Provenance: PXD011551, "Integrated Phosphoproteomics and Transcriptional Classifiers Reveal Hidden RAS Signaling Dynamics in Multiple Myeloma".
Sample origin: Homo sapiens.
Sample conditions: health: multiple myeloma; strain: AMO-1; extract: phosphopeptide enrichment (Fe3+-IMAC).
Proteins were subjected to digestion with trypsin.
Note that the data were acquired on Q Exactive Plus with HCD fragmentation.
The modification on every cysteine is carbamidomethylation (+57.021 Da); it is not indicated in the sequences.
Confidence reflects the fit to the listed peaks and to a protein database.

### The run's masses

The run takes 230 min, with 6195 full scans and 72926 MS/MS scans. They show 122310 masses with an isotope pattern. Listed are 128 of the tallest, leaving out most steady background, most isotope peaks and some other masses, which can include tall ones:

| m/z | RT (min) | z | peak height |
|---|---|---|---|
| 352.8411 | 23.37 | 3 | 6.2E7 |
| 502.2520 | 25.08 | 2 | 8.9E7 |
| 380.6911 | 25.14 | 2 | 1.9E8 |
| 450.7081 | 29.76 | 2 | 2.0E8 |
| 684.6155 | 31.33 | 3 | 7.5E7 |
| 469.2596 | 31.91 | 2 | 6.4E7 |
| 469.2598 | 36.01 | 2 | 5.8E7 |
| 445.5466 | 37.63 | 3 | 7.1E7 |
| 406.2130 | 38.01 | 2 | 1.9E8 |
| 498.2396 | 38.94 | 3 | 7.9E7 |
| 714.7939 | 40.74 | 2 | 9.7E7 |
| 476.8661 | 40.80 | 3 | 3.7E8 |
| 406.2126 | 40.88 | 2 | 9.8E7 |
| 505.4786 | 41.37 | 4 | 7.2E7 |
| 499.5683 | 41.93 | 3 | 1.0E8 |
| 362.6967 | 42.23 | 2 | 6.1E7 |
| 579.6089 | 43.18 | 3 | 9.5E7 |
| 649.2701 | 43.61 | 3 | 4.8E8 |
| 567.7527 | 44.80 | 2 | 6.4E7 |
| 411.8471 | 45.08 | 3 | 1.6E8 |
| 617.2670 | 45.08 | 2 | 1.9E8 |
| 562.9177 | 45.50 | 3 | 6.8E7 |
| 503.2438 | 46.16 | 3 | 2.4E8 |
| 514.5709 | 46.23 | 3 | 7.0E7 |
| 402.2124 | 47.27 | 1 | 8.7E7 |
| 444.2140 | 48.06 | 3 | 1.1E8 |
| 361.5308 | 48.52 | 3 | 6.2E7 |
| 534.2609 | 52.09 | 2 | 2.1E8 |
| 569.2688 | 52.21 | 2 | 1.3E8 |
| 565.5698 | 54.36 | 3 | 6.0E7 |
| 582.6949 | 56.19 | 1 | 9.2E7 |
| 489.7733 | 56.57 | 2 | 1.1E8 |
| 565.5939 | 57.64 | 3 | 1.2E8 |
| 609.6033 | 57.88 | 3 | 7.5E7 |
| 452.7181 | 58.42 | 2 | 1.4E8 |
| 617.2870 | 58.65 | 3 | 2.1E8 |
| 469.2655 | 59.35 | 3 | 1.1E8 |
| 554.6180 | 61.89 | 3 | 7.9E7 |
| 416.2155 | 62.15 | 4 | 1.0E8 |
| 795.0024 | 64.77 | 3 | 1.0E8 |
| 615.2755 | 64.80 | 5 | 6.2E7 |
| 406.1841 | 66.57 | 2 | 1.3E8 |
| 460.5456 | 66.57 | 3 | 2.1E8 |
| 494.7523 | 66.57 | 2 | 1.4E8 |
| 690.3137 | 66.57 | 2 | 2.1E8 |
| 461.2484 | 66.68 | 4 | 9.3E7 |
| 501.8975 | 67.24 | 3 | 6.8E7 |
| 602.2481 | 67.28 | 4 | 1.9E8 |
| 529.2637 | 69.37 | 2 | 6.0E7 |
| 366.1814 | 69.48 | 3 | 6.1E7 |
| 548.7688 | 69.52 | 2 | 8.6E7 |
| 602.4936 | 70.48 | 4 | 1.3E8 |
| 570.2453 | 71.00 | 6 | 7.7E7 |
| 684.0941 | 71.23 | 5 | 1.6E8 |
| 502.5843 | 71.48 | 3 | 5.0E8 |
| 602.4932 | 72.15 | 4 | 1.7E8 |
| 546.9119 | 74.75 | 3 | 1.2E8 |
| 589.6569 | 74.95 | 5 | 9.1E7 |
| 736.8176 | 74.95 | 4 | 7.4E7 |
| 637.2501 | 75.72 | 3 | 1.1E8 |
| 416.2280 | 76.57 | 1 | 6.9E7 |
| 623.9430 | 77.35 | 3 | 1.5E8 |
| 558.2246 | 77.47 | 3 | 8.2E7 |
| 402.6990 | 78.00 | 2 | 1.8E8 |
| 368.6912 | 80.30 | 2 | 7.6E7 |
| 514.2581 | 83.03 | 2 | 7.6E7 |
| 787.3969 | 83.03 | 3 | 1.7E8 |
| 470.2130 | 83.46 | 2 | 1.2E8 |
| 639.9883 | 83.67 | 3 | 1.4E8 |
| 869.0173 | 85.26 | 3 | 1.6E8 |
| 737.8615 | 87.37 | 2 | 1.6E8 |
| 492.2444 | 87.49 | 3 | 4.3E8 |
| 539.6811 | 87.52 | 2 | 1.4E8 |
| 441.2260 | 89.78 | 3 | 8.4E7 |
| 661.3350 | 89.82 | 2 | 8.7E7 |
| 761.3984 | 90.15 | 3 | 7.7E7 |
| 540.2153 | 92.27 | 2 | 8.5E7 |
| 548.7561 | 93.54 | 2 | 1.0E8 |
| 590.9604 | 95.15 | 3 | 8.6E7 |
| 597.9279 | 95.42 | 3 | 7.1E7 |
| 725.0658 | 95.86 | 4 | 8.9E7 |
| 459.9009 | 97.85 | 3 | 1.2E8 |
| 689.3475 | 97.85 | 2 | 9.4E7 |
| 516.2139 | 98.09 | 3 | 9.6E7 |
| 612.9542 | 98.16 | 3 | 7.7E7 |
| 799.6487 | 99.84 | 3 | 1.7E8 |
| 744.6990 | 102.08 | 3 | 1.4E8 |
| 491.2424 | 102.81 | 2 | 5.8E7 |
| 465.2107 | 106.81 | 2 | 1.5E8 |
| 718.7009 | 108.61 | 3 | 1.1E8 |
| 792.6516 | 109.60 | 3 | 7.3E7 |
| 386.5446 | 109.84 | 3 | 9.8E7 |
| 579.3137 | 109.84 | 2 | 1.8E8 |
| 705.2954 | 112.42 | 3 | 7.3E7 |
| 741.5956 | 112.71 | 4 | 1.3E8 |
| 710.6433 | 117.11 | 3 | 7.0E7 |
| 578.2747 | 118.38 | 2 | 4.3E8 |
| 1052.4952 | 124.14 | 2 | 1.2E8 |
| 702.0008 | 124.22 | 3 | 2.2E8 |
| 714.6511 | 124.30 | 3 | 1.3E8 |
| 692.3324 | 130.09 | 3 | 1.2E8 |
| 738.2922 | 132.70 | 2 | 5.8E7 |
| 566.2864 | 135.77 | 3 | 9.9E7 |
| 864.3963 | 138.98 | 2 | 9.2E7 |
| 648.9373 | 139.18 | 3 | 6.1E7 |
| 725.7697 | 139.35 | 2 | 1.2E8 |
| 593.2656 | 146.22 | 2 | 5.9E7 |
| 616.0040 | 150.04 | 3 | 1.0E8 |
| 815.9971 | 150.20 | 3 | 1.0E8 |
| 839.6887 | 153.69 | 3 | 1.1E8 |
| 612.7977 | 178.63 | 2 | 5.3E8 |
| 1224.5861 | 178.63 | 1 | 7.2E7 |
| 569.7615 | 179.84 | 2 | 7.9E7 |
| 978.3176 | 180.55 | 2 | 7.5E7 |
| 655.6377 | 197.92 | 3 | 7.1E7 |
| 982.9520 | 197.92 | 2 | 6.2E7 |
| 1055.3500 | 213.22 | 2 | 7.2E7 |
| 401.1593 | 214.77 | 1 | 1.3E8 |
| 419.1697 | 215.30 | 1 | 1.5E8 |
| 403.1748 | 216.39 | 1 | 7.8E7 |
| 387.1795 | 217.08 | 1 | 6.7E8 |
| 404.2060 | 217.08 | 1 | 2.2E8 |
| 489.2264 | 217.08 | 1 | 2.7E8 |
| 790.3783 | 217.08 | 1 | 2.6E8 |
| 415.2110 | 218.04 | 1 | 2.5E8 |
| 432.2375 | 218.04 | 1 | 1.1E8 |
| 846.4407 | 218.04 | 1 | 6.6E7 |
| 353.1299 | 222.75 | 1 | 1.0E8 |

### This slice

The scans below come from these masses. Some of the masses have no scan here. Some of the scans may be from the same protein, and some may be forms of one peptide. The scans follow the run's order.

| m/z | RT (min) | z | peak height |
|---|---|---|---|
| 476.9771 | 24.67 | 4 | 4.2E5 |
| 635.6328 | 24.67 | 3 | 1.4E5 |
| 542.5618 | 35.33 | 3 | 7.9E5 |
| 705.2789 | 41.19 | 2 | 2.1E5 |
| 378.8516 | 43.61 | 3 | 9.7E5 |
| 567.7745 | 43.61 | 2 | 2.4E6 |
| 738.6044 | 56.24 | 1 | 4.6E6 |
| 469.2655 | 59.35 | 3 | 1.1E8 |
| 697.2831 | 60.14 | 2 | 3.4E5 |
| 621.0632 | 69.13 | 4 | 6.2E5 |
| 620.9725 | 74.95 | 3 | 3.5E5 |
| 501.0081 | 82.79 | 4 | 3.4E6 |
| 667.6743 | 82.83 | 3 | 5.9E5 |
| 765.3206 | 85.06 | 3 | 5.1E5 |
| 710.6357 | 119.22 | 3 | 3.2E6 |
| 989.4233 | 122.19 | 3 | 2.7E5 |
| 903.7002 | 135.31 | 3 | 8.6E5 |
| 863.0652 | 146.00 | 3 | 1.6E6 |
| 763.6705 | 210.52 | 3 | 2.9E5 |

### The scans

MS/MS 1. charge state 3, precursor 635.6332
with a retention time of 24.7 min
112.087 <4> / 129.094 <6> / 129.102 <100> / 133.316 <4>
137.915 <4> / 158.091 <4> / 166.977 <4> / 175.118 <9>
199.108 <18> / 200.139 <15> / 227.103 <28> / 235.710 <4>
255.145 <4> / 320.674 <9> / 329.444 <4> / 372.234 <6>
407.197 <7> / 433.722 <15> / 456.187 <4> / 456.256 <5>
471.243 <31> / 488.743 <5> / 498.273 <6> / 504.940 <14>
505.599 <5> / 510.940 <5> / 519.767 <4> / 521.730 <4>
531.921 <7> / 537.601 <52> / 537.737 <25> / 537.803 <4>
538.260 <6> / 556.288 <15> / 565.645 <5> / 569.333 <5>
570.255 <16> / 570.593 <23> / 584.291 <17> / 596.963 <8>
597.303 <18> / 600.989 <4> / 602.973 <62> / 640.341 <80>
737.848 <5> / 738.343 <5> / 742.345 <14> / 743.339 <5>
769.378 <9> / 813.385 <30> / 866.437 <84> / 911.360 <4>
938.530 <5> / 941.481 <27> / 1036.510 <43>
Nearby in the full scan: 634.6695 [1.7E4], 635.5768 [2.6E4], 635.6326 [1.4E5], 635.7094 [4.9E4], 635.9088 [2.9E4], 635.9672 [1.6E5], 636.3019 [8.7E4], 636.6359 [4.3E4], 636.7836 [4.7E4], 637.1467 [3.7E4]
Rank 1: RSKS(ph)DGEAKPEPSPSPR, 90%; else RS(ph)KSDGEAKPEPSPSPR, 5%
Positional isomers that this scan does not fully resolve.
Protein: DNA (cytosine-5)-methyltransferase 1 (DNMT1, P26358)
Peak annotations, taking the likeliest candidate:
  112.087 imm R-NH3
  158.091 y1-NH3
  175.118 y1
  199.108 int(PE-CO)
  200.139 int(AK)
  227.103 int(PE)
  255.145 y2-NH3
  320.674 y6²⁺
  372.234 b3
  407.197 b8-H3PO4²⁺
  433.722 y8²⁺
  456.187 b8²⁺
  456.256 y4
  471.243 b9-H3PO4²⁺
  519.767 b10-H3PO4²⁺
  556.288 b5-H3PO4
  584.291 b11-H3PO4²⁺
  602.973 parent-H3PO4³⁺
  640.341 y6
  742.345 b7-H3PO4
  769.378 y7
  813.385 b8-H3PO4
  866.437 y8
  911.360 b8
  941.481 b9-H3PO4

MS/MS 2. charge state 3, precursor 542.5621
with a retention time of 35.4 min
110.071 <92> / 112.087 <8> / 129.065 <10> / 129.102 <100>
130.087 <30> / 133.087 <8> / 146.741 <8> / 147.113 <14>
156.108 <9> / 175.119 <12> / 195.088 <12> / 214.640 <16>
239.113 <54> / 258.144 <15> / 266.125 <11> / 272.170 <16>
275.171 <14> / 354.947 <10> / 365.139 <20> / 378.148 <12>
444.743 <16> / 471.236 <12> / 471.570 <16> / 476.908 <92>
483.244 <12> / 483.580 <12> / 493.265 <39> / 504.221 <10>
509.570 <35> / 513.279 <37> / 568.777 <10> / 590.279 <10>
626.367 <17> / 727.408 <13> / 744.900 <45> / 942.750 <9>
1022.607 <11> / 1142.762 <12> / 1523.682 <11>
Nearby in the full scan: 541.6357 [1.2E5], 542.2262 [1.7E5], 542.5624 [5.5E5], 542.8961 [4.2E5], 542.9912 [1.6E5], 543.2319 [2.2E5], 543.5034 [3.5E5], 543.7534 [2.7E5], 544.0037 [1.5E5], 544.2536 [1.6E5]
Rank 1: THS(ph)AGTS(ph)PTITHQK, 50%; else THSAGT(ph)S(ph)PTITHQK, 30%; else THS(ph)AGT(ph)SPTITHQK, 10%; else something unlisted, 10%
Positional isomers that this scan does not fully resolve.
Protein: Insulin receptor substrate 1 (IRS1, P35568)
Peak annotations, taking the likeliest candidate:
  110.071 imm H
  129.102 y1-H2O
  130.087 y1-NH3
  147.113 y1
  239.113 b2
  258.144 y2-NH3
  275.171 y2
  513.279 y4
  626.367 y5
  727.408 y6

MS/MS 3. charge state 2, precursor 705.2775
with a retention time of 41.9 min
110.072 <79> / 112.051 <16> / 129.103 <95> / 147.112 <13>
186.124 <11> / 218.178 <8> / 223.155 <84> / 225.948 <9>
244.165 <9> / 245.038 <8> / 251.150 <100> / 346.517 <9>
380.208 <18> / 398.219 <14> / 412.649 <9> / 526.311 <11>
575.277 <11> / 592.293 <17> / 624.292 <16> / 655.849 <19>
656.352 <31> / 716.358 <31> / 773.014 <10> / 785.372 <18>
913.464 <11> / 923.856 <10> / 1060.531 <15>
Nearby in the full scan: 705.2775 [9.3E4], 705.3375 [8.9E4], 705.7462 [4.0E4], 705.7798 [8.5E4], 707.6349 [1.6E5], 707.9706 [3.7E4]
Rank 1: KGS(ph)GDYM(ox)PM(ox)SPK, 50%; else KGSGDY(ph)M(ox)PM(ox)SPK, 30%; else KGSGDYM(ox)PM(ox)S(ph)PK, 5%
Positional isomers that this scan does not fully resolve.
Protein: Insulin receptor substrate 1 (IRS1, P35568)
Peak annotations, taking the likeliest candidate:
  129.103 y1-H2O
  147.112 y1
  186.124 b2
  244.165 y2
  575.277 y5

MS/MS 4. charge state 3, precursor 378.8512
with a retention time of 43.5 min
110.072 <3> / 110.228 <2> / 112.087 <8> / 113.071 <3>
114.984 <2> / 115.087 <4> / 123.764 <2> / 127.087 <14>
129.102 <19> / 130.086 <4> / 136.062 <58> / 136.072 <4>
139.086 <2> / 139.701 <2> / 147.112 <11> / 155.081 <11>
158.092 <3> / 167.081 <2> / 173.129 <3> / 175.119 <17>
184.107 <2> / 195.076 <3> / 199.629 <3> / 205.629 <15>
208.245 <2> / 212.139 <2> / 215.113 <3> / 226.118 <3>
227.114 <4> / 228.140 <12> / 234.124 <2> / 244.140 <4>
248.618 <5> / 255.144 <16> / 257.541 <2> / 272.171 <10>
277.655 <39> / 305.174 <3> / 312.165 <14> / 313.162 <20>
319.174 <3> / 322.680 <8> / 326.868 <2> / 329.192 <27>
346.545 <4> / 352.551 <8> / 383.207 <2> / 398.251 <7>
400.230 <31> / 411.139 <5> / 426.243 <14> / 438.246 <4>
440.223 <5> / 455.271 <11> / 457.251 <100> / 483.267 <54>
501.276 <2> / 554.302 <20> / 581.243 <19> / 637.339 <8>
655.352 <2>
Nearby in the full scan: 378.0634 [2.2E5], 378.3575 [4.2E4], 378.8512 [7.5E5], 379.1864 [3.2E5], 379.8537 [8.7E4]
Rank 1: SRS(ph)LGPGAGPR, 98%
Protein: Endonuclease III-like protein 1 (NTHL1, P78549)
Peak annotations:
  112.087 imm R-NH3
  127.087 int(GP-CO)
  155.081 int(GP)
  158.092 y1-NH3
  175.119 y1
  226.118 int(PGA)
  227.114 b2-NH3
  244.140 b2
  255.144 y2-NH3
  272.171 y2
  277.655 y6²⁺
  312.165 y3-NH3
  313.162 b3-H3PO4
  319.174 b7-H3PO4²⁺
  329.192 y3
  383.207 y4-NH3
  400.230 y4
  411.139 b3
  426.243 b4-H3PO4
  440.223 y5-NH3
  457.251 y5
  483.267 b5-H3PO4
  554.302 y6
  581.243 b5
  637.339 b7-H3PO4

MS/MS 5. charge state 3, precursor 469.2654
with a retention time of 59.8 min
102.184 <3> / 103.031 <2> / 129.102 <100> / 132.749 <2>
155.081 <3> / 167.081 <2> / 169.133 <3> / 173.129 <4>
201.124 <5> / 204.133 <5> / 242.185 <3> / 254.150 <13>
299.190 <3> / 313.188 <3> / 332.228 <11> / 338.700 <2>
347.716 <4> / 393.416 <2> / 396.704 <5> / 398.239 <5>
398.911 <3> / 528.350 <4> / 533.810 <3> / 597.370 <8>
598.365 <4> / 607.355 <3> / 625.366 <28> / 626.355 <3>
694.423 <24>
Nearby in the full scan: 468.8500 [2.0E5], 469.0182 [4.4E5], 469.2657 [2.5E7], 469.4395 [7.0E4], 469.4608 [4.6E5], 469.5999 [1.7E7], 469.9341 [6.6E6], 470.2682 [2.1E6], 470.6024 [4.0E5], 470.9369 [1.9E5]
Rank 1: LKAT(ph)VTPSPVKGK, 75%; else something unlisted, 25%
Protein: Nuclear ubiquitous casein and cyclin-dependent kinase substrate 1 (NUCKS1, Q9H1E3), if the peptide is right
Peak annotations:
  129.102 y1-H2O
  204.133 y2
  242.185 b2
  299.190 y6-H2O²⁺
  332.228 y3
  347.716 y7-H2O²⁺
  398.239 y8-H2O²⁺
  528.350 y5
  533.810 y11-H3PO4²⁺
  597.370 y6-H2O
  598.365 y6-NH3
  694.423 y7-H2O

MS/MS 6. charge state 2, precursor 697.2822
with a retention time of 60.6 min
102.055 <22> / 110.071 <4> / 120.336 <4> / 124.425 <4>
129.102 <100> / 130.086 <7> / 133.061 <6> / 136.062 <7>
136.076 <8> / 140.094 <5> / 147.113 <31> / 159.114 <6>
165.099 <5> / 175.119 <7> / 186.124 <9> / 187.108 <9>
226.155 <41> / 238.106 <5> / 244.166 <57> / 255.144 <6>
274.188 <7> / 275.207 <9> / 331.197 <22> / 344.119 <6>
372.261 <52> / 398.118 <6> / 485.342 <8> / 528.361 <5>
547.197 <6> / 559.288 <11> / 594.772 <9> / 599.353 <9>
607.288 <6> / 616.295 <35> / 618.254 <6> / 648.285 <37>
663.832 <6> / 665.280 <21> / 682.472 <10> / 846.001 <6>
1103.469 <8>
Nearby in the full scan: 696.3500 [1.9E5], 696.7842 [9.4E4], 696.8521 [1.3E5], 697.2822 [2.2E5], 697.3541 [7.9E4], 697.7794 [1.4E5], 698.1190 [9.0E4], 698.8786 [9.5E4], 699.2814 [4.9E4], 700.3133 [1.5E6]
Rank 1: KGS(ph)GDYM(ox)PMSPK, 80%; else KGSGDY(ph)M(ox)PMSPK, 15%
Positional isomers that this scan does not fully resolve.
Protein: Insulin receptor substrate 1 (IRS1, P35568)
Peak annotations, taking the likeliest candidate:
  129.102 y1-H2O
  130.086 y1-NH3
  136.076 imm Y
  147.113 y1
  186.124 b2
  226.155 y2-H2O
  244.166 y2
  255.144 b3-H3PO4
  331.197 y3
  559.288 y5
  648.285 parent-H3PO4²⁺
  665.280 parent-CH4SO²⁺

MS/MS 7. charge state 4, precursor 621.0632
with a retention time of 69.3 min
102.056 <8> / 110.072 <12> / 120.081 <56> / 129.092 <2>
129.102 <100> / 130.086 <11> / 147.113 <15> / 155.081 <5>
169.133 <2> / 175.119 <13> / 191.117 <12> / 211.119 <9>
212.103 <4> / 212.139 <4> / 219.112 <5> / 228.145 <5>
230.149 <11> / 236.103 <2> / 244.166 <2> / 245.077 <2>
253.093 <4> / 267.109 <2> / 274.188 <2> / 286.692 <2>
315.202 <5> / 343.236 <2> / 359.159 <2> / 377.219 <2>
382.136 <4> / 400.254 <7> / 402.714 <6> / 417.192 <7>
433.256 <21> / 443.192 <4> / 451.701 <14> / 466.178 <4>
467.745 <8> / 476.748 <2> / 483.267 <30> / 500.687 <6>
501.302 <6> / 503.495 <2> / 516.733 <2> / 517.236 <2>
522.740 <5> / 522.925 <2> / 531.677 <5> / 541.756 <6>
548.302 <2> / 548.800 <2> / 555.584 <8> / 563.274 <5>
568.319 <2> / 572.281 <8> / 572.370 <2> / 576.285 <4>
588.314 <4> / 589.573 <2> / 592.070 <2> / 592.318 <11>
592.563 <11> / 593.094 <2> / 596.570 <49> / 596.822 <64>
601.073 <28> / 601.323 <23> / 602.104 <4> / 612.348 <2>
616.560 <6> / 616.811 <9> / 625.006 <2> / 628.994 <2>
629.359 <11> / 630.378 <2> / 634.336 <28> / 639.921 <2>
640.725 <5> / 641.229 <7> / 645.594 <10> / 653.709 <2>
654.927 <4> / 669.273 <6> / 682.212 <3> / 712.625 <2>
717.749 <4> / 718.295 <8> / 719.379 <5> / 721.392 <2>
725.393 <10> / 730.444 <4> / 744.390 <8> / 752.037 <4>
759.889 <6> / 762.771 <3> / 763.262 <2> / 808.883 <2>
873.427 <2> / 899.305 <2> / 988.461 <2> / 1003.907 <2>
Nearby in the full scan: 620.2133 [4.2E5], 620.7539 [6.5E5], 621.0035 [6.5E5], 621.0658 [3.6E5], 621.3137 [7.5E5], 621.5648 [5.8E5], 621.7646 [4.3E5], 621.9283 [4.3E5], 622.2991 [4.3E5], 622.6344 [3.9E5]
Rank 1: ARPLRVGDTEKPEPERS(ph)PPNR, 90%
Protein: Splicing factor C9orf78 (C9orf78, Q9NZ63)
Peak annotations:
  102.056 imm E
  175.119 y1
  211.119 b2-NH3
  228.145 b2
  433.256 b8²⁺
  467.745 y8-H3PO4²⁺
  483.267 y4
  516.733 y8²⁺
  517.236 y8²⁺ 13C
  548.302 b10²⁺
  548.800 b10²⁺ 13C
  596.570 parent-H3PO4⁴⁺
  596.822 parent-H3PO4⁴⁺ 13C
  612.348 b11²⁺
  616.560 parent-H2O⁴⁺
  616.811 parent-NH3⁴⁺
  725.393 b13²⁺
  752.037 y19³⁺
  759.889 y13-H3PO4²⁺
  808.883 y13²⁺

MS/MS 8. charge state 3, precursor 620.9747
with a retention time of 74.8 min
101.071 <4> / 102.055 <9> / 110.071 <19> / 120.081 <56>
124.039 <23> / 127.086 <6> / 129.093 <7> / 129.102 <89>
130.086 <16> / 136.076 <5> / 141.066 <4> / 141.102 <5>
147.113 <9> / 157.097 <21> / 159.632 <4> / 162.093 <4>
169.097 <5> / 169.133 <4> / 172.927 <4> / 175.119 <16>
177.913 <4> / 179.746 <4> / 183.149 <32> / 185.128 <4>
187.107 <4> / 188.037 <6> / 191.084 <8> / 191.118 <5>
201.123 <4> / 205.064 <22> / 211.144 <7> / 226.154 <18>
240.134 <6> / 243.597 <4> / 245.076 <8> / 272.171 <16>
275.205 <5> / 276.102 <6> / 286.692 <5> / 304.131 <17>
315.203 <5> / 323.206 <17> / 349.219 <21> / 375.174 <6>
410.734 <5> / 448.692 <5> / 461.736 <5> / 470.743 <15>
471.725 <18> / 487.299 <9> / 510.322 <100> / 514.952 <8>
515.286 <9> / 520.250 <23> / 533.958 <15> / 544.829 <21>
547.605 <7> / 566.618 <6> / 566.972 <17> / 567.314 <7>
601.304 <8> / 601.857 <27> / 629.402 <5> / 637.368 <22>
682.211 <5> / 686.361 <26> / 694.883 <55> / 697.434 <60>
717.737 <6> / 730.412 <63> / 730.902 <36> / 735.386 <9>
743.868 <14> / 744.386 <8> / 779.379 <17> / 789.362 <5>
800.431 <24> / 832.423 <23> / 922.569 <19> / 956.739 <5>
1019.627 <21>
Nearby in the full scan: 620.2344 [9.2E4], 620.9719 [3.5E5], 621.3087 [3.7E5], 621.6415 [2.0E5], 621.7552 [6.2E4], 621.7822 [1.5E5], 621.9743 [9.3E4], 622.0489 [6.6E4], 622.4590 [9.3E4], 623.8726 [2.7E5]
Rank 1: VGM(ox)ADANS(ph)PPKPLSKPR, 99%
Protein: DNA (cytosine-5)-methyltransferase 1 (DNMT1, P26358)
Peak annotations:
  129.102 a2
  157.097 b2
  175.119 y1
  183.149 int(PL-CO)
  201.123 int(LS)
  205.064 int(GM(ox))
  211.144 int(PL)
  226.154 int(PK)
  240.134 b3-CH4SO
  272.171 y2
  276.102 int(GM(ox)A)
  304.131 b3
  323.206 int(PPK)
  349.219 y6²⁺
  375.174 b4
  487.299 y4
  510.322 y9²⁺
  544.829 y10-H3PO4²⁺
  601.857 y11-H3PO4²⁺
  637.368 y12-H3PO4²⁺
  686.361 y12²⁺
  694.883 y13-H3PO4²⁺
  697.434 y6
  730.412 y14-H3PO4²⁺
  743.868 y13²⁺
  779.379 y14²⁺
  832.423 y16-H3PO4²⁺
  922.569 y8
  1019.627 y9

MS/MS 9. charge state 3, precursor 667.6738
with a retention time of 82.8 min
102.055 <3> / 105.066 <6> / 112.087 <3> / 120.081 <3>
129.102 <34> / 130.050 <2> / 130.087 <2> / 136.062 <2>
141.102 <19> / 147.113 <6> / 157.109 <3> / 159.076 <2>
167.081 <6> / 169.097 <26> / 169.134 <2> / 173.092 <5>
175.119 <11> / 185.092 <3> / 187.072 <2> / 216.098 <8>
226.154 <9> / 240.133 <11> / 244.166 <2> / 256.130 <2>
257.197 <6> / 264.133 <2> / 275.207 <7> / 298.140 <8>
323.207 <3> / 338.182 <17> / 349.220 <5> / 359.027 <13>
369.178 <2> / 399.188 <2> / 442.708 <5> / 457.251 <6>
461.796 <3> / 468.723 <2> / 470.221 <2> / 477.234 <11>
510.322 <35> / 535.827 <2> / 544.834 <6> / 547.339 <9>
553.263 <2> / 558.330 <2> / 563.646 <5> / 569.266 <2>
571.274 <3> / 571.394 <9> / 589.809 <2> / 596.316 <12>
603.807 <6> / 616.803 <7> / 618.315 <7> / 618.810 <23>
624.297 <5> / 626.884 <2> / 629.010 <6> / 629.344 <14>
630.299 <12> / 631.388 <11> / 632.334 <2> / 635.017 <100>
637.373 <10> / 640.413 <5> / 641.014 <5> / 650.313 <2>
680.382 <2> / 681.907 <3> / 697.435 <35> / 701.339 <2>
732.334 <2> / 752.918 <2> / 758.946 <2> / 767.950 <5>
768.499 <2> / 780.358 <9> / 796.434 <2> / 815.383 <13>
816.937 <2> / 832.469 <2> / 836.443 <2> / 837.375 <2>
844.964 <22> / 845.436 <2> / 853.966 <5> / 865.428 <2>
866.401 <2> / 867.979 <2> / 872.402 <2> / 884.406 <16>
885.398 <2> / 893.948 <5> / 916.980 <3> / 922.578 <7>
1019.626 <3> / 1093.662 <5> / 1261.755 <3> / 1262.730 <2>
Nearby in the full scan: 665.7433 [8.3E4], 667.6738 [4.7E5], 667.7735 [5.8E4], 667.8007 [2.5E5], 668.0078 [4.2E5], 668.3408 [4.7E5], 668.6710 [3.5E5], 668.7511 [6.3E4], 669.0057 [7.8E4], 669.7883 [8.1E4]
Compared with scan 8, this peptide measures about 140.10 Da heavier. Recurring here: scan 8's y1, y6, y6²⁺, y8, y9 and y9²⁺.
Rank 1: RVGMADANS(ph)PPKPLSKPR, 90%
Protein: DNA (cytosine-5)-methyltransferase 1 (DNMT1, P26358)
Peak annotations:
  112.087 imm R-NH3
  157.109 y1-H2O
  175.119 y1
  323.207 int(PPK)
  349.220 y6²⁺
  399.188 b8-H2O²⁺
  442.708 b9-H3PO4²⁺
  461.796 y8²⁺
  510.322 y9²⁺
  544.834 y10-H3PO4²⁺
  603.807 b12-H3PO4²⁺
  630.299 b6
  635.017 parent-H3PO4³⁺
  637.373 y12-H3PO4²⁺
  697.435 y6
  701.339 b7
  815.383 b8
  865.428 b16²⁺
  884.406 b9-H3PO4
  922.578 y8
  1019.626 y9

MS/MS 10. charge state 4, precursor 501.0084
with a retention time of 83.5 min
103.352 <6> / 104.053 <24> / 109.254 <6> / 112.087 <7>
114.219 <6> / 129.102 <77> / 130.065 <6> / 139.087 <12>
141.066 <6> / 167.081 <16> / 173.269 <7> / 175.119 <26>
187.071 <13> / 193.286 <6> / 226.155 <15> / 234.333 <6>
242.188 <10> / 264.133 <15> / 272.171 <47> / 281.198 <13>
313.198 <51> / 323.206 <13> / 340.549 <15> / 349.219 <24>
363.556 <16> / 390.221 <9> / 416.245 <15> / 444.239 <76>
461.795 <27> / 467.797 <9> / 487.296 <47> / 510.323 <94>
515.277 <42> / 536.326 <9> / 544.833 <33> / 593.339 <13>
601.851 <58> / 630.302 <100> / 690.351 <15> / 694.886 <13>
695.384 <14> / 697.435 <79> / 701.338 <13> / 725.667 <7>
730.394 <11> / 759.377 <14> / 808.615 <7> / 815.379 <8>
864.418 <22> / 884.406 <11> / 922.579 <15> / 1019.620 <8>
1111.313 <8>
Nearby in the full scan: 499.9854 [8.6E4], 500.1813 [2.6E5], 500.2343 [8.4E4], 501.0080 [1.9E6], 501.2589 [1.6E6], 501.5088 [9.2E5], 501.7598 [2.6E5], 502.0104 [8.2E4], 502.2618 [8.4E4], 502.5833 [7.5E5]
The same neutral mass as scan 9, in a different charge state. The peaks in common include scan 9's b8, y1, y6, y6²⁺, y8, y8²⁺, y9 and y9²⁺.
Rank 1: RVGMADANS(ph)PPKPLSKPR, 99%
Protein: DNA (cytosine-5)-methyltransferase 1 (DNMT1, P26358)
Peak annotations:
  104.053 imm M
  112.087 imm R-NH3
  175.119 y1
  187.071 int(AD)
  226.155 int(PK)
  272.171 y2
  313.198 b3
  323.206 int(PPK)
  340.549 y9³⁺
  349.219 y6²⁺
  416.245 a4
  444.239 b4
  461.795 y8²⁺
  487.296 y4
  510.323 y9²⁺
  515.277 b5
  544.833 y10-H3PO4²⁺
  601.851 y11-H3PO4²⁺
  630.302 b6
  694.886 y13-H3PO4²⁺
  695.384 y13-H3PO4²⁺ 13C
  697.435 y6
  701.338 b7
  730.394 y14-H3PO4²⁺
  815.379 b8
  864.418 y16-H2O²⁺
  884.406 b9-H3PO4
  922.579 y8
  1019.620 y9

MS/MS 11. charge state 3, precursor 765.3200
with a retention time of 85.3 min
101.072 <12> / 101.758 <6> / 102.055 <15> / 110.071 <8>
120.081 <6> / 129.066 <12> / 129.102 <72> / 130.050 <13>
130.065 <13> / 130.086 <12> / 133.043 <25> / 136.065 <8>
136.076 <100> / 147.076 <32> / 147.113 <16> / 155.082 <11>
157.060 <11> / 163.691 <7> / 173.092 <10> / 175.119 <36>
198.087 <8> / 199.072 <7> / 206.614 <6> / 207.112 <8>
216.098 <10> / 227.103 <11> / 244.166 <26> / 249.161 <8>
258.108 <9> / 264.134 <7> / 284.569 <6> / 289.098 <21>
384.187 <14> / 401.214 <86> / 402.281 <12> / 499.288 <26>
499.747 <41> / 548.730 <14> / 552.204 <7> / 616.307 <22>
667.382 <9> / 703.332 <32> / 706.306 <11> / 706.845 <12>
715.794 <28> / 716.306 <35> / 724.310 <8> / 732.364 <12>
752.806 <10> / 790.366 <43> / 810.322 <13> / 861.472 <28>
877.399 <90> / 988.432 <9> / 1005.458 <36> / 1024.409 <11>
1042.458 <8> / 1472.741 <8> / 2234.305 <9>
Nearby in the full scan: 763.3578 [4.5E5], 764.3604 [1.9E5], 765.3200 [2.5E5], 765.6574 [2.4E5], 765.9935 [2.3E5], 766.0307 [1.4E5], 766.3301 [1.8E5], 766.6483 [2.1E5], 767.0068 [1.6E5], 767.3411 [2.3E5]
Rank 1: LRS(ph)WTSSGSSCQSSSSQPER, 80%; else LRSWT(ph)SSGSSCQSSSSQPER, 5%; else something unlisted, 15%
Positional isomers that this scan does not fully resolve.
Protein: Microtubule-associated serine/threonine-protein kinase 3 (MAST3, O60307)
Peak annotations, taking the likeliest candidate:
  101.072 imm Q
  102.055 imm E
  133.043 imm C(cam)
  175.119 y1
  384.187 y3-NH3
  401.214 y3
  616.307 y5
  703.332 y6
  706.306 b5-H2O
  724.310 b5
  752.806 b13²⁺
  790.366 y7
  877.399 y8
  988.432 y9-NH3
  1005.458 y9

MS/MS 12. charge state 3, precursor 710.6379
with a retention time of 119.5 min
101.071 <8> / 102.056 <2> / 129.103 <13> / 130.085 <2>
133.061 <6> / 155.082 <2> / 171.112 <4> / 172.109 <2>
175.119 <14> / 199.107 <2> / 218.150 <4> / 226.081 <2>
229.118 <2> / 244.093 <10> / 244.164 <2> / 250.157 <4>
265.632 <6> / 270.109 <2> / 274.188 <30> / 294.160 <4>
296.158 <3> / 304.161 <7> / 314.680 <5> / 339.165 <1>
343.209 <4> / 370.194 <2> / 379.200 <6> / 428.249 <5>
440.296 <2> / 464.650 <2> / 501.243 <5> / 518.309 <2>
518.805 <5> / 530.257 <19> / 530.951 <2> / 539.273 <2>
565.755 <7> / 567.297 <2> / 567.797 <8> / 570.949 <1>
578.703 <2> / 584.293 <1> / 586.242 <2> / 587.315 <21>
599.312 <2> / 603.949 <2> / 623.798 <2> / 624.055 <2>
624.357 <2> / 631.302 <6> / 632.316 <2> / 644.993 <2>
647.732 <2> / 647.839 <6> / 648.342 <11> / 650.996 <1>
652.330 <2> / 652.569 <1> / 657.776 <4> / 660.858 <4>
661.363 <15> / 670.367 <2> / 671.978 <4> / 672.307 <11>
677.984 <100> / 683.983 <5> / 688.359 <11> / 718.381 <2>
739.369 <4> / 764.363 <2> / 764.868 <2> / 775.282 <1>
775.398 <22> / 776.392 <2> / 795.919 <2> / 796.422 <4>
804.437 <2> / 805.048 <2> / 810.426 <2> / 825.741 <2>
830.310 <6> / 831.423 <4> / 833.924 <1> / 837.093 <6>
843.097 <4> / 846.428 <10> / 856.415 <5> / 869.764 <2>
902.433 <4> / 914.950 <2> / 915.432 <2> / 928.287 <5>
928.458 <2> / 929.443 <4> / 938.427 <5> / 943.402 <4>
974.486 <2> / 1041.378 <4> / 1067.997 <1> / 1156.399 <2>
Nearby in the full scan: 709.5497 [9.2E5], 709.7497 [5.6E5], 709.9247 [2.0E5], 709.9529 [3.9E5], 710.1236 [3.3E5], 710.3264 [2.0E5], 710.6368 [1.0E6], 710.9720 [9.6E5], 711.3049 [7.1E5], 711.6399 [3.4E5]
Rank 1: DGSKS(ph)EDELDQASTPTDVR, 70%; else DGS(ph)KSEDELDQASTPTDVR, 30%
Positional isomers that this scan does not fully resolve.
Protein: G1/S-specific cyclin-D2 (CCND2, P30279)
Peak annotations, taking the likeliest candidate:
  101.071 imm Q
  102.056 imm E
  171.112 int(TP-CO)
  175.119 y1
  199.107 int(TP)
  229.118 int(LD)
  244.093 int(DQ)
  274.188 y2
  294.160 y5²⁺
  379.200 y7-H2O²⁺
  464.650 b8²⁺
  578.703 b10²⁺
  586.242 b6-H3PO4
  587.315 y5
  688.359 y6
  775.398 y7
  830.310 b8-H3PO4
  846.428 y8
  928.287 b8
  943.402 b9-H3PO4
  974.486 y9
  1041.378 b9
  1156.399 b10

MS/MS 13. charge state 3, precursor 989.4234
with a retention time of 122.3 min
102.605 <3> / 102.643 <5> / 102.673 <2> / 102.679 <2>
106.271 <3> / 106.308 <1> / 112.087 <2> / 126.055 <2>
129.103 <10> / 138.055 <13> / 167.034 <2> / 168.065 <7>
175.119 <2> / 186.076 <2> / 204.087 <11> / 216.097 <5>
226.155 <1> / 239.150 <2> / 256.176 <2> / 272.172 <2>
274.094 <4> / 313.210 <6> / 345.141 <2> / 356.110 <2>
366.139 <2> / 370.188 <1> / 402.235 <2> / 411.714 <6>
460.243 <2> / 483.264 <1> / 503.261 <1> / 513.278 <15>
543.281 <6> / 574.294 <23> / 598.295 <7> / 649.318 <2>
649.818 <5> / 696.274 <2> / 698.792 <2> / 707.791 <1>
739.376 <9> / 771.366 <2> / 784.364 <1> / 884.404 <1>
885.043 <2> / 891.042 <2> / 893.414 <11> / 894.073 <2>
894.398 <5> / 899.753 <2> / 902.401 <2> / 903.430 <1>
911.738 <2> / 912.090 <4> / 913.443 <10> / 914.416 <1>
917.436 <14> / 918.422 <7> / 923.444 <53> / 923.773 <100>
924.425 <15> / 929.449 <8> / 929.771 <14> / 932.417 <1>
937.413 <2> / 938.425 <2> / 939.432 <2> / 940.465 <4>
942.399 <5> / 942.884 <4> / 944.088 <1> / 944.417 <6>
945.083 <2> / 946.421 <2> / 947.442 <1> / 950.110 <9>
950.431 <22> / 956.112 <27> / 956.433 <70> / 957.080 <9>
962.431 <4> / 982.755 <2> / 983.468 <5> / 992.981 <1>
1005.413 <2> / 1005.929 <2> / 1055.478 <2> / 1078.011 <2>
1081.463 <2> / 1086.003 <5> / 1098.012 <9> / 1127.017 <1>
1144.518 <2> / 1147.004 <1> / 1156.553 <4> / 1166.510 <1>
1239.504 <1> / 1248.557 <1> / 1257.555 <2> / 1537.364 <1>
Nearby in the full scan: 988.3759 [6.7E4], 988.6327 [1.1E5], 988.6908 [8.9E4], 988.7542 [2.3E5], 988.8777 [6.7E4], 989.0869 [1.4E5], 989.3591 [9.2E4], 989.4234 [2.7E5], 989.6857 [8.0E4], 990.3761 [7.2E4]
Rank 1: VRAS(ph)SDGEGTMSRPASVDGSPVS(ph)PSTNR at M+2, 50%; else VRASS(ph)DGEGTMSRPASVDGSPVS(ph)PSTNR at M+2, 30%; else something unlisted, 20%
Positional isomers that this scan does not fully resolve.
Protein: Insulin receptor substrate 1 (IRS1, P35568)
Peak annotations, taking the likeliest candidate:
  112.087 imm R-NH3
  175.119 y1
  239.150 b2-NH3
  256.176 b2
  483.264 b5-H3PO4
  574.294 y5
  598.295 b6-H3PO4
  696.274 b6
  698.792 b13-H2O²⁺
  707.791 b13²⁺
  784.364 b8-H3PO4
  893.414 b18-H3PO4²⁺
  937.413 y8
  938.425 y8 13C
  939.432 y8 13C2
  942.399 b18²⁺
  982.755 parent-H2O³⁺
  992.981 y20-H3PO4²⁺
  1005.413 b20-H2O²⁺
  1081.463 y10
  1086.003 y22-H3PO4²⁺
  1147.004 b23-H3PO4²⁺

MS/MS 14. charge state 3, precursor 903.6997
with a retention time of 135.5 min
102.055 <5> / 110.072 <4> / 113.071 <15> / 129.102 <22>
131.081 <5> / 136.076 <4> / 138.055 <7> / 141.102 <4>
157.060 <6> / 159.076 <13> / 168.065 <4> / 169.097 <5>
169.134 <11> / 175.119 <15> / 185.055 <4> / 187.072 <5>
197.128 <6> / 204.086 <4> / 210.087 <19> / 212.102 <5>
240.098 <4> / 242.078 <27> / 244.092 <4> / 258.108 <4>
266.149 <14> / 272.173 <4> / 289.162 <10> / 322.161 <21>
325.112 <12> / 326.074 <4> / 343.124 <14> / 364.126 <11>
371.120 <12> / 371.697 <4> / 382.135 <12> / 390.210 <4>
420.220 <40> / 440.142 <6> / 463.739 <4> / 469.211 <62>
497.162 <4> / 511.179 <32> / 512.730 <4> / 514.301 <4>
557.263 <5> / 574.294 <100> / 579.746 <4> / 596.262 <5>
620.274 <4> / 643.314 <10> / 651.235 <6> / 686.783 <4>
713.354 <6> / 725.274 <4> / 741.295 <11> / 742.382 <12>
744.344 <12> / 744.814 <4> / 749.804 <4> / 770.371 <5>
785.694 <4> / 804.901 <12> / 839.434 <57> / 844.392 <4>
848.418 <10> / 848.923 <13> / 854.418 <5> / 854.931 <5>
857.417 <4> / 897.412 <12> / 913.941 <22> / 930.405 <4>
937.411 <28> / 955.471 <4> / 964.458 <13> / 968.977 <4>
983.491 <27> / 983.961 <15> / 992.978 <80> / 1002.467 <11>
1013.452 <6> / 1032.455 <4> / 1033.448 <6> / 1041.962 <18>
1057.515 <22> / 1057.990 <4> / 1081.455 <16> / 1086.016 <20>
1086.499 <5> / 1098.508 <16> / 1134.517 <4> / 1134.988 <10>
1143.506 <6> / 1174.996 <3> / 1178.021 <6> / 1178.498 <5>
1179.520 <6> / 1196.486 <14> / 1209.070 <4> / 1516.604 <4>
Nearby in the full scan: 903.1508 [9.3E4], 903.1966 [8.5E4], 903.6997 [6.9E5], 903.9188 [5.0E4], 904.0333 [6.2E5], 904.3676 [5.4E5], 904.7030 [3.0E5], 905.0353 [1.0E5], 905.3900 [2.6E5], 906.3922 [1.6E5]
Rank 1: ASS(ph)DGEGTMSRPASVDGSPVS(ph)PSTNR, 90%; else AS(ph)SDGEGTMSRPASVDGSPVS(ph)PSTNR, 10%
Positional isomers that this scan does not fully resolve.
Protein: Insulin receptor substrate 1 (IRS1, P35568)
Peak annotations, taking the likeliest candidate:
  102.055 imm E
  131.081 a2
  141.102 int(PA-CO)
  159.076 b2
  169.097 int(PA)
  169.134 int(PV-CO)
  175.119 y1
  187.072 int(GE)
  197.128 int(PV)
  244.092 int(GEG)
  289.162 y2
  322.161 y6-H3PO4²⁺
  326.074 b3
  343.124 b4-H3PO4
  364.126 int(PVS(ph))
  371.697 y7-H3PO4²⁺
  390.210 y3
  420.220 y8-H3PO4²⁺
  463.739 y9-H3PO4²⁺
  469.211 y8²⁺
  512.730 y9²⁺
  557.263 y5-NH3
  574.294 y5
  579.746 b12-H3PO4²⁺
  643.314 y6-H3PO4
  741.295 y6
  742.382 y7-H3PO4
  804.901 y16-H3PO4²⁺
  839.434 y8-H3PO4
  848.418 y17-H3PO4²⁺
  848.923 y17-H3PO4²⁺ 13C
  897.412 y17²⁺
  913.941 y18-H3PO4²⁺
  937.411 y8
  964.458 y19-H3PO4²⁺
  983.491 y10-H3PO4
  992.978 y20-H3PO4²⁺
  1013.452 y19²⁺
  1033.448 y20-NH3²⁺
  1041.962 y20²⁺
  1057.515 y21-H3PO4²⁺
  1081.455 y10
  1086.016 y22-H3PO4²⁺
  1098.508 y11-H3PO4
  1134.988 y22²⁺
  1143.506 y23-H3PO4²⁺
  1178.498 y11-H2O
  1196.486 y11

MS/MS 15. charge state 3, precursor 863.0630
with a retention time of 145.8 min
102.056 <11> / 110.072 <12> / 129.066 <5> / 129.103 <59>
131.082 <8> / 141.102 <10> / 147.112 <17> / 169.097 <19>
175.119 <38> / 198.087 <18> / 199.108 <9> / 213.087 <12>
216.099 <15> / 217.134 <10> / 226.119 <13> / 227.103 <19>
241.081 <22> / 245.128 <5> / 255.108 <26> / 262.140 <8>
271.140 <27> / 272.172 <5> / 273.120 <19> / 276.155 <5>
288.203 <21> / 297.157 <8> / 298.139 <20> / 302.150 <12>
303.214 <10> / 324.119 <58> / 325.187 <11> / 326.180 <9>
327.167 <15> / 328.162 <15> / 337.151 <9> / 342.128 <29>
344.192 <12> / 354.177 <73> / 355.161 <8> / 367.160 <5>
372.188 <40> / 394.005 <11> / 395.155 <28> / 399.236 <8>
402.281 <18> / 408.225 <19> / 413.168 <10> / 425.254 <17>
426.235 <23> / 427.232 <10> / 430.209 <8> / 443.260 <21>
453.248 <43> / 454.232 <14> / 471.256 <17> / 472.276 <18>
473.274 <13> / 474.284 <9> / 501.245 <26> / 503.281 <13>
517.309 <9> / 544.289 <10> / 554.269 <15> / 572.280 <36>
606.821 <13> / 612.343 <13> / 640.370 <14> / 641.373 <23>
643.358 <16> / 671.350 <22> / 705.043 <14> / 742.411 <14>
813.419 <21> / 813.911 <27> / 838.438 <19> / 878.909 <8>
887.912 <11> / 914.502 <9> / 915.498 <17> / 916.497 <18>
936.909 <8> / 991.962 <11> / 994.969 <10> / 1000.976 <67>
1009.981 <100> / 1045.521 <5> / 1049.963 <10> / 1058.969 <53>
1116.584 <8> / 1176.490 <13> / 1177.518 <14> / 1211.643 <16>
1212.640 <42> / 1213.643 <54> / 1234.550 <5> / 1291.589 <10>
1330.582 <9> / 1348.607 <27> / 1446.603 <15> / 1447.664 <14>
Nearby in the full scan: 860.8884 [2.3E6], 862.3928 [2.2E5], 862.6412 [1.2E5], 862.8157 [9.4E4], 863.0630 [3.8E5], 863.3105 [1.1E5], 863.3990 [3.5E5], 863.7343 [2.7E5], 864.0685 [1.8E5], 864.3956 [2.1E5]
Rank 1: VGNTVPFGAGAAVGGGGGSSS(ph)SSEDVKR, 30%; else VGNTVPFGAGAAVGGGGGSSSS(ph)SEDVKR, 25%; else VGNTVPFGAGAAVGGGGGSS(ph)SSSEDVKR, 15%; else VGNTVPFGAGAAVGGGGGS(ph)SSSSEDVKR, 15%; else something unlisted, 15%
Positional isomers that this scan does not fully resolve.
Protein: Insulin receptor substrate 1 (IRS1, P35568)
Peak annotations, taking the likeliest candidate:
  102.056 imm E
  129.103 a2
  175.119 y1
  255.108 int(GNT-H2O)
  271.140 b3
  273.120 int(GNT)
  302.150 int(PFG)
  303.214 y2
  344.192 a4
  354.177 b4-H2O
  355.161 b4-NH3
  372.188 b4
  402.281 y3
  430.209 int(PFGAG)
  443.260 a5
  453.248 b5-H2O
  454.232 b5-NH3
  471.256 b5
  501.245 int(PFGAGA)
  517.309 y4
  887.912 y21-H3PO4²⁺
  936.909 y21²⁺
  1009.981 y23-H3PO4²⁺
  1049.963 y23-H2O²⁺
  1058.969 y23²⁺
  1291.589 y14-H3PO4
  1348.607 y15-H3PO4

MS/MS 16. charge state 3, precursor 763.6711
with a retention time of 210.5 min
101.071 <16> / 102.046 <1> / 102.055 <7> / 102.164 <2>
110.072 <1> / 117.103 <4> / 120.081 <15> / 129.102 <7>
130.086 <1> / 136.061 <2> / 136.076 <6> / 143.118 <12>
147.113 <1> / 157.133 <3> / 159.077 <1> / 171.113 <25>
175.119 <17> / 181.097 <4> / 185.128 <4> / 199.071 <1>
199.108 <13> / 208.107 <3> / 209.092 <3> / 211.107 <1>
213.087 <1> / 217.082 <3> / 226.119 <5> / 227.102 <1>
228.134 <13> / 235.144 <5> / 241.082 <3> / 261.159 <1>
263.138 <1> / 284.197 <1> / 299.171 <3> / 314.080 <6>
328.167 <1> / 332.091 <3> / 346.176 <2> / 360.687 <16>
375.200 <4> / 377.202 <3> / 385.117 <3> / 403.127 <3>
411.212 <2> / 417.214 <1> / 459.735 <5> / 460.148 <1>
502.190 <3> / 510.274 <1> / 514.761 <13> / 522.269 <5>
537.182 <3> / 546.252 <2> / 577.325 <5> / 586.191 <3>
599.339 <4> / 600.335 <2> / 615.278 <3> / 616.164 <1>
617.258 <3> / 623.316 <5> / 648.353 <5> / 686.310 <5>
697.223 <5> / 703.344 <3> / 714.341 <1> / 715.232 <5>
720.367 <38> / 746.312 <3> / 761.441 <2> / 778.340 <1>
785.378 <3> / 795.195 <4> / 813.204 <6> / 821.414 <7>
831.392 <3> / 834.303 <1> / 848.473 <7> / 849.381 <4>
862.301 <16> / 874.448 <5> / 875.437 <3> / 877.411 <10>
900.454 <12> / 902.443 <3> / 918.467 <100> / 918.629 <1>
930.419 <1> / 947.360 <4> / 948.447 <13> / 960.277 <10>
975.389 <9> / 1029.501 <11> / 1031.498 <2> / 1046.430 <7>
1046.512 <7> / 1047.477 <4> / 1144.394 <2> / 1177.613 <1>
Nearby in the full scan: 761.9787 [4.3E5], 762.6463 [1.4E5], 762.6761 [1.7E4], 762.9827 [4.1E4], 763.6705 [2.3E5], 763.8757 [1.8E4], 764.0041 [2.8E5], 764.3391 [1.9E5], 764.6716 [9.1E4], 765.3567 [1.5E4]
Rank 1: VYS(ph)S(ph)SEFLAVQPTPTFAER, 60%; else VYS(ph)SS(ph)EFLAVQPTPTFAER, 15%; else VYSS(ph)S(ph)EFLAVQPTPTFAER, 15%
Positional isomers that this scan does not fully resolve.
Protein: Microtubule-associated serine/threonine-protein kinase 3 (MAST3, O60307)
Peak annotations, taking the likeliest candidate:
  101.071 imm Q
  102.055 imm E
  120.081 imm F
  136.076 imm Y
  143.118 int(AV-CO)
  157.133 int(LA-CO)
  171.113 int(AV)
  175.119 y1
  181.097 int(PT-H2O)
  185.128 int(LA)
  199.071 int(SE-H2O)
  199.108 int(PT)
  217.082 int(SE)
  226.119 int(QP)
  228.134 int(VQ)
  235.144 a2
  261.159 int(FL)
  263.138 b2
  284.197 int(LAV)
  299.171 int(AVQ)
  328.167 int(PTF-H2O)
  346.176 int(PTF)
  360.687 y6²⁺
  375.200 y3
  411.212 y7²⁺
  417.214 int(PTFA)
  459.735 y8²⁺
  514.761 y9-H2O²⁺
  522.269 y4
  546.252 int(PTFAE)
  586.191 b5-H3PO4
  623.316 y5
  703.344 y6-NH3
  715.232 b6-H3PO4
  720.367 y6
  795.195 b6-H2O
  813.204 b6
  821.414 y7
  862.301 b7-H3PO4
  900.454 y8-H2O
  918.467 y8
  930.419 y16²⁺
  960.277 b7
  975.389 b8-H3PO4
  1029.501 y9-NH3
  1046.430 b9-H3PO4
  1046.512 y9
  1144.394 b9

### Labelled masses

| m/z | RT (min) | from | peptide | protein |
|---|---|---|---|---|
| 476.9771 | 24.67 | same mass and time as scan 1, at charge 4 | RSKS(ph)DGEAKPEPSPSPR (site uncertain) | DNMT1 |
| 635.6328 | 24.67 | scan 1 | RSKS(ph)DGEAKPEPSPSPR (site uncertain) | DNMT1 |
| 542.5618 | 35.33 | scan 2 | THS(ph)AGTS(ph)PTITHQK (site uncertain) | IRS1 |
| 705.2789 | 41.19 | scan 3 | KGS(ph)GDYM(ox)PM(ox)SPK (site uncertain) | IRS1 |
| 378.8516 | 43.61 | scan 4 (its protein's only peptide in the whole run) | SRS(ph)LGPGAGPR | NTHL1 (rests on one peptide) |
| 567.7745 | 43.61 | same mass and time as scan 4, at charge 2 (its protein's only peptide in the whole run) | SRS(ph)LGPGAGPR | NTHL1 (rests on one peptide) |
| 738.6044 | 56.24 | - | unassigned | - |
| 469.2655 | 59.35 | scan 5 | LKAT(ph)VTPSPVKGK (uncertain) | NUCKS1, if the peptide is right |
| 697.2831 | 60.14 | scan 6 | KGS(ph)GDYM(ox)PMSPK (site uncertain) | IRS1 |
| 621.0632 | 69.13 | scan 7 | ARPLRVGDTEKPEPERS(ph)PPNR | C9orf78 |
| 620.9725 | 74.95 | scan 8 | VGM(ox)ADANS(ph)PPKPLSKPR | DNMT1 |
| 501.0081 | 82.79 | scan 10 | RVGMADANS(ph)PPKPLSKPR | DNMT1 |
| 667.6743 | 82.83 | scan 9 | RVGMADANS(ph)PPKPLSKPR | DNMT1 |
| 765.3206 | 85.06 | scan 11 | LRS(ph)WTSSGSSCQSSSSQPER (site uncertain) | MAST3 |
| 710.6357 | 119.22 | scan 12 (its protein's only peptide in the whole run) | DGSKS(ph)EDELDQASTPTDVR (site uncertain) | CCND2 (rests on one peptide) |
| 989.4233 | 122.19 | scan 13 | VRAS(ph)SDGEGTMSRPASVDGSPVS(ph)PSTNR at M+2 (site uncertain) | IRS1 |
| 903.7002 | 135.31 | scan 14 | ASS(ph)DGEGTMSRPASVDGSPVS(ph)PSTNR (site uncertain) | IRS1 |
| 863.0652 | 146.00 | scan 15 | VGNTVPFGAGAAVGGGGGSSS(ph)SSEDVKR (site uncertain) | IRS1 |
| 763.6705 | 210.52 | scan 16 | VYS(ph)S(ph)SEFLAVQPTPTFAER (site uncertain) | MAST3 |

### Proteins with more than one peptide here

- Scans 1, 8, 9 and 10: 3 peptides of DNA (cytosine-5)-methyltransferase 1 (DNMT1, P26358). These scans cover residues 119-136 and 140-156 of its 1616 residues.
- Scans 2, 3, 6, 13, 14 and 15: 5 peptides of Insulin receptor substrate 1 (IRS1, P35568). These scans cover residues 326-353, 525-538, 627-638 and 1113-1140 of its 1242 residues.
- Scans 11 and 16: 2 peptides of Microtubule-associated serine/threonine-protein kinase 3 (MAST3, O60307). These scans cover residues 707-725 and 752-771 of its 1309 residues.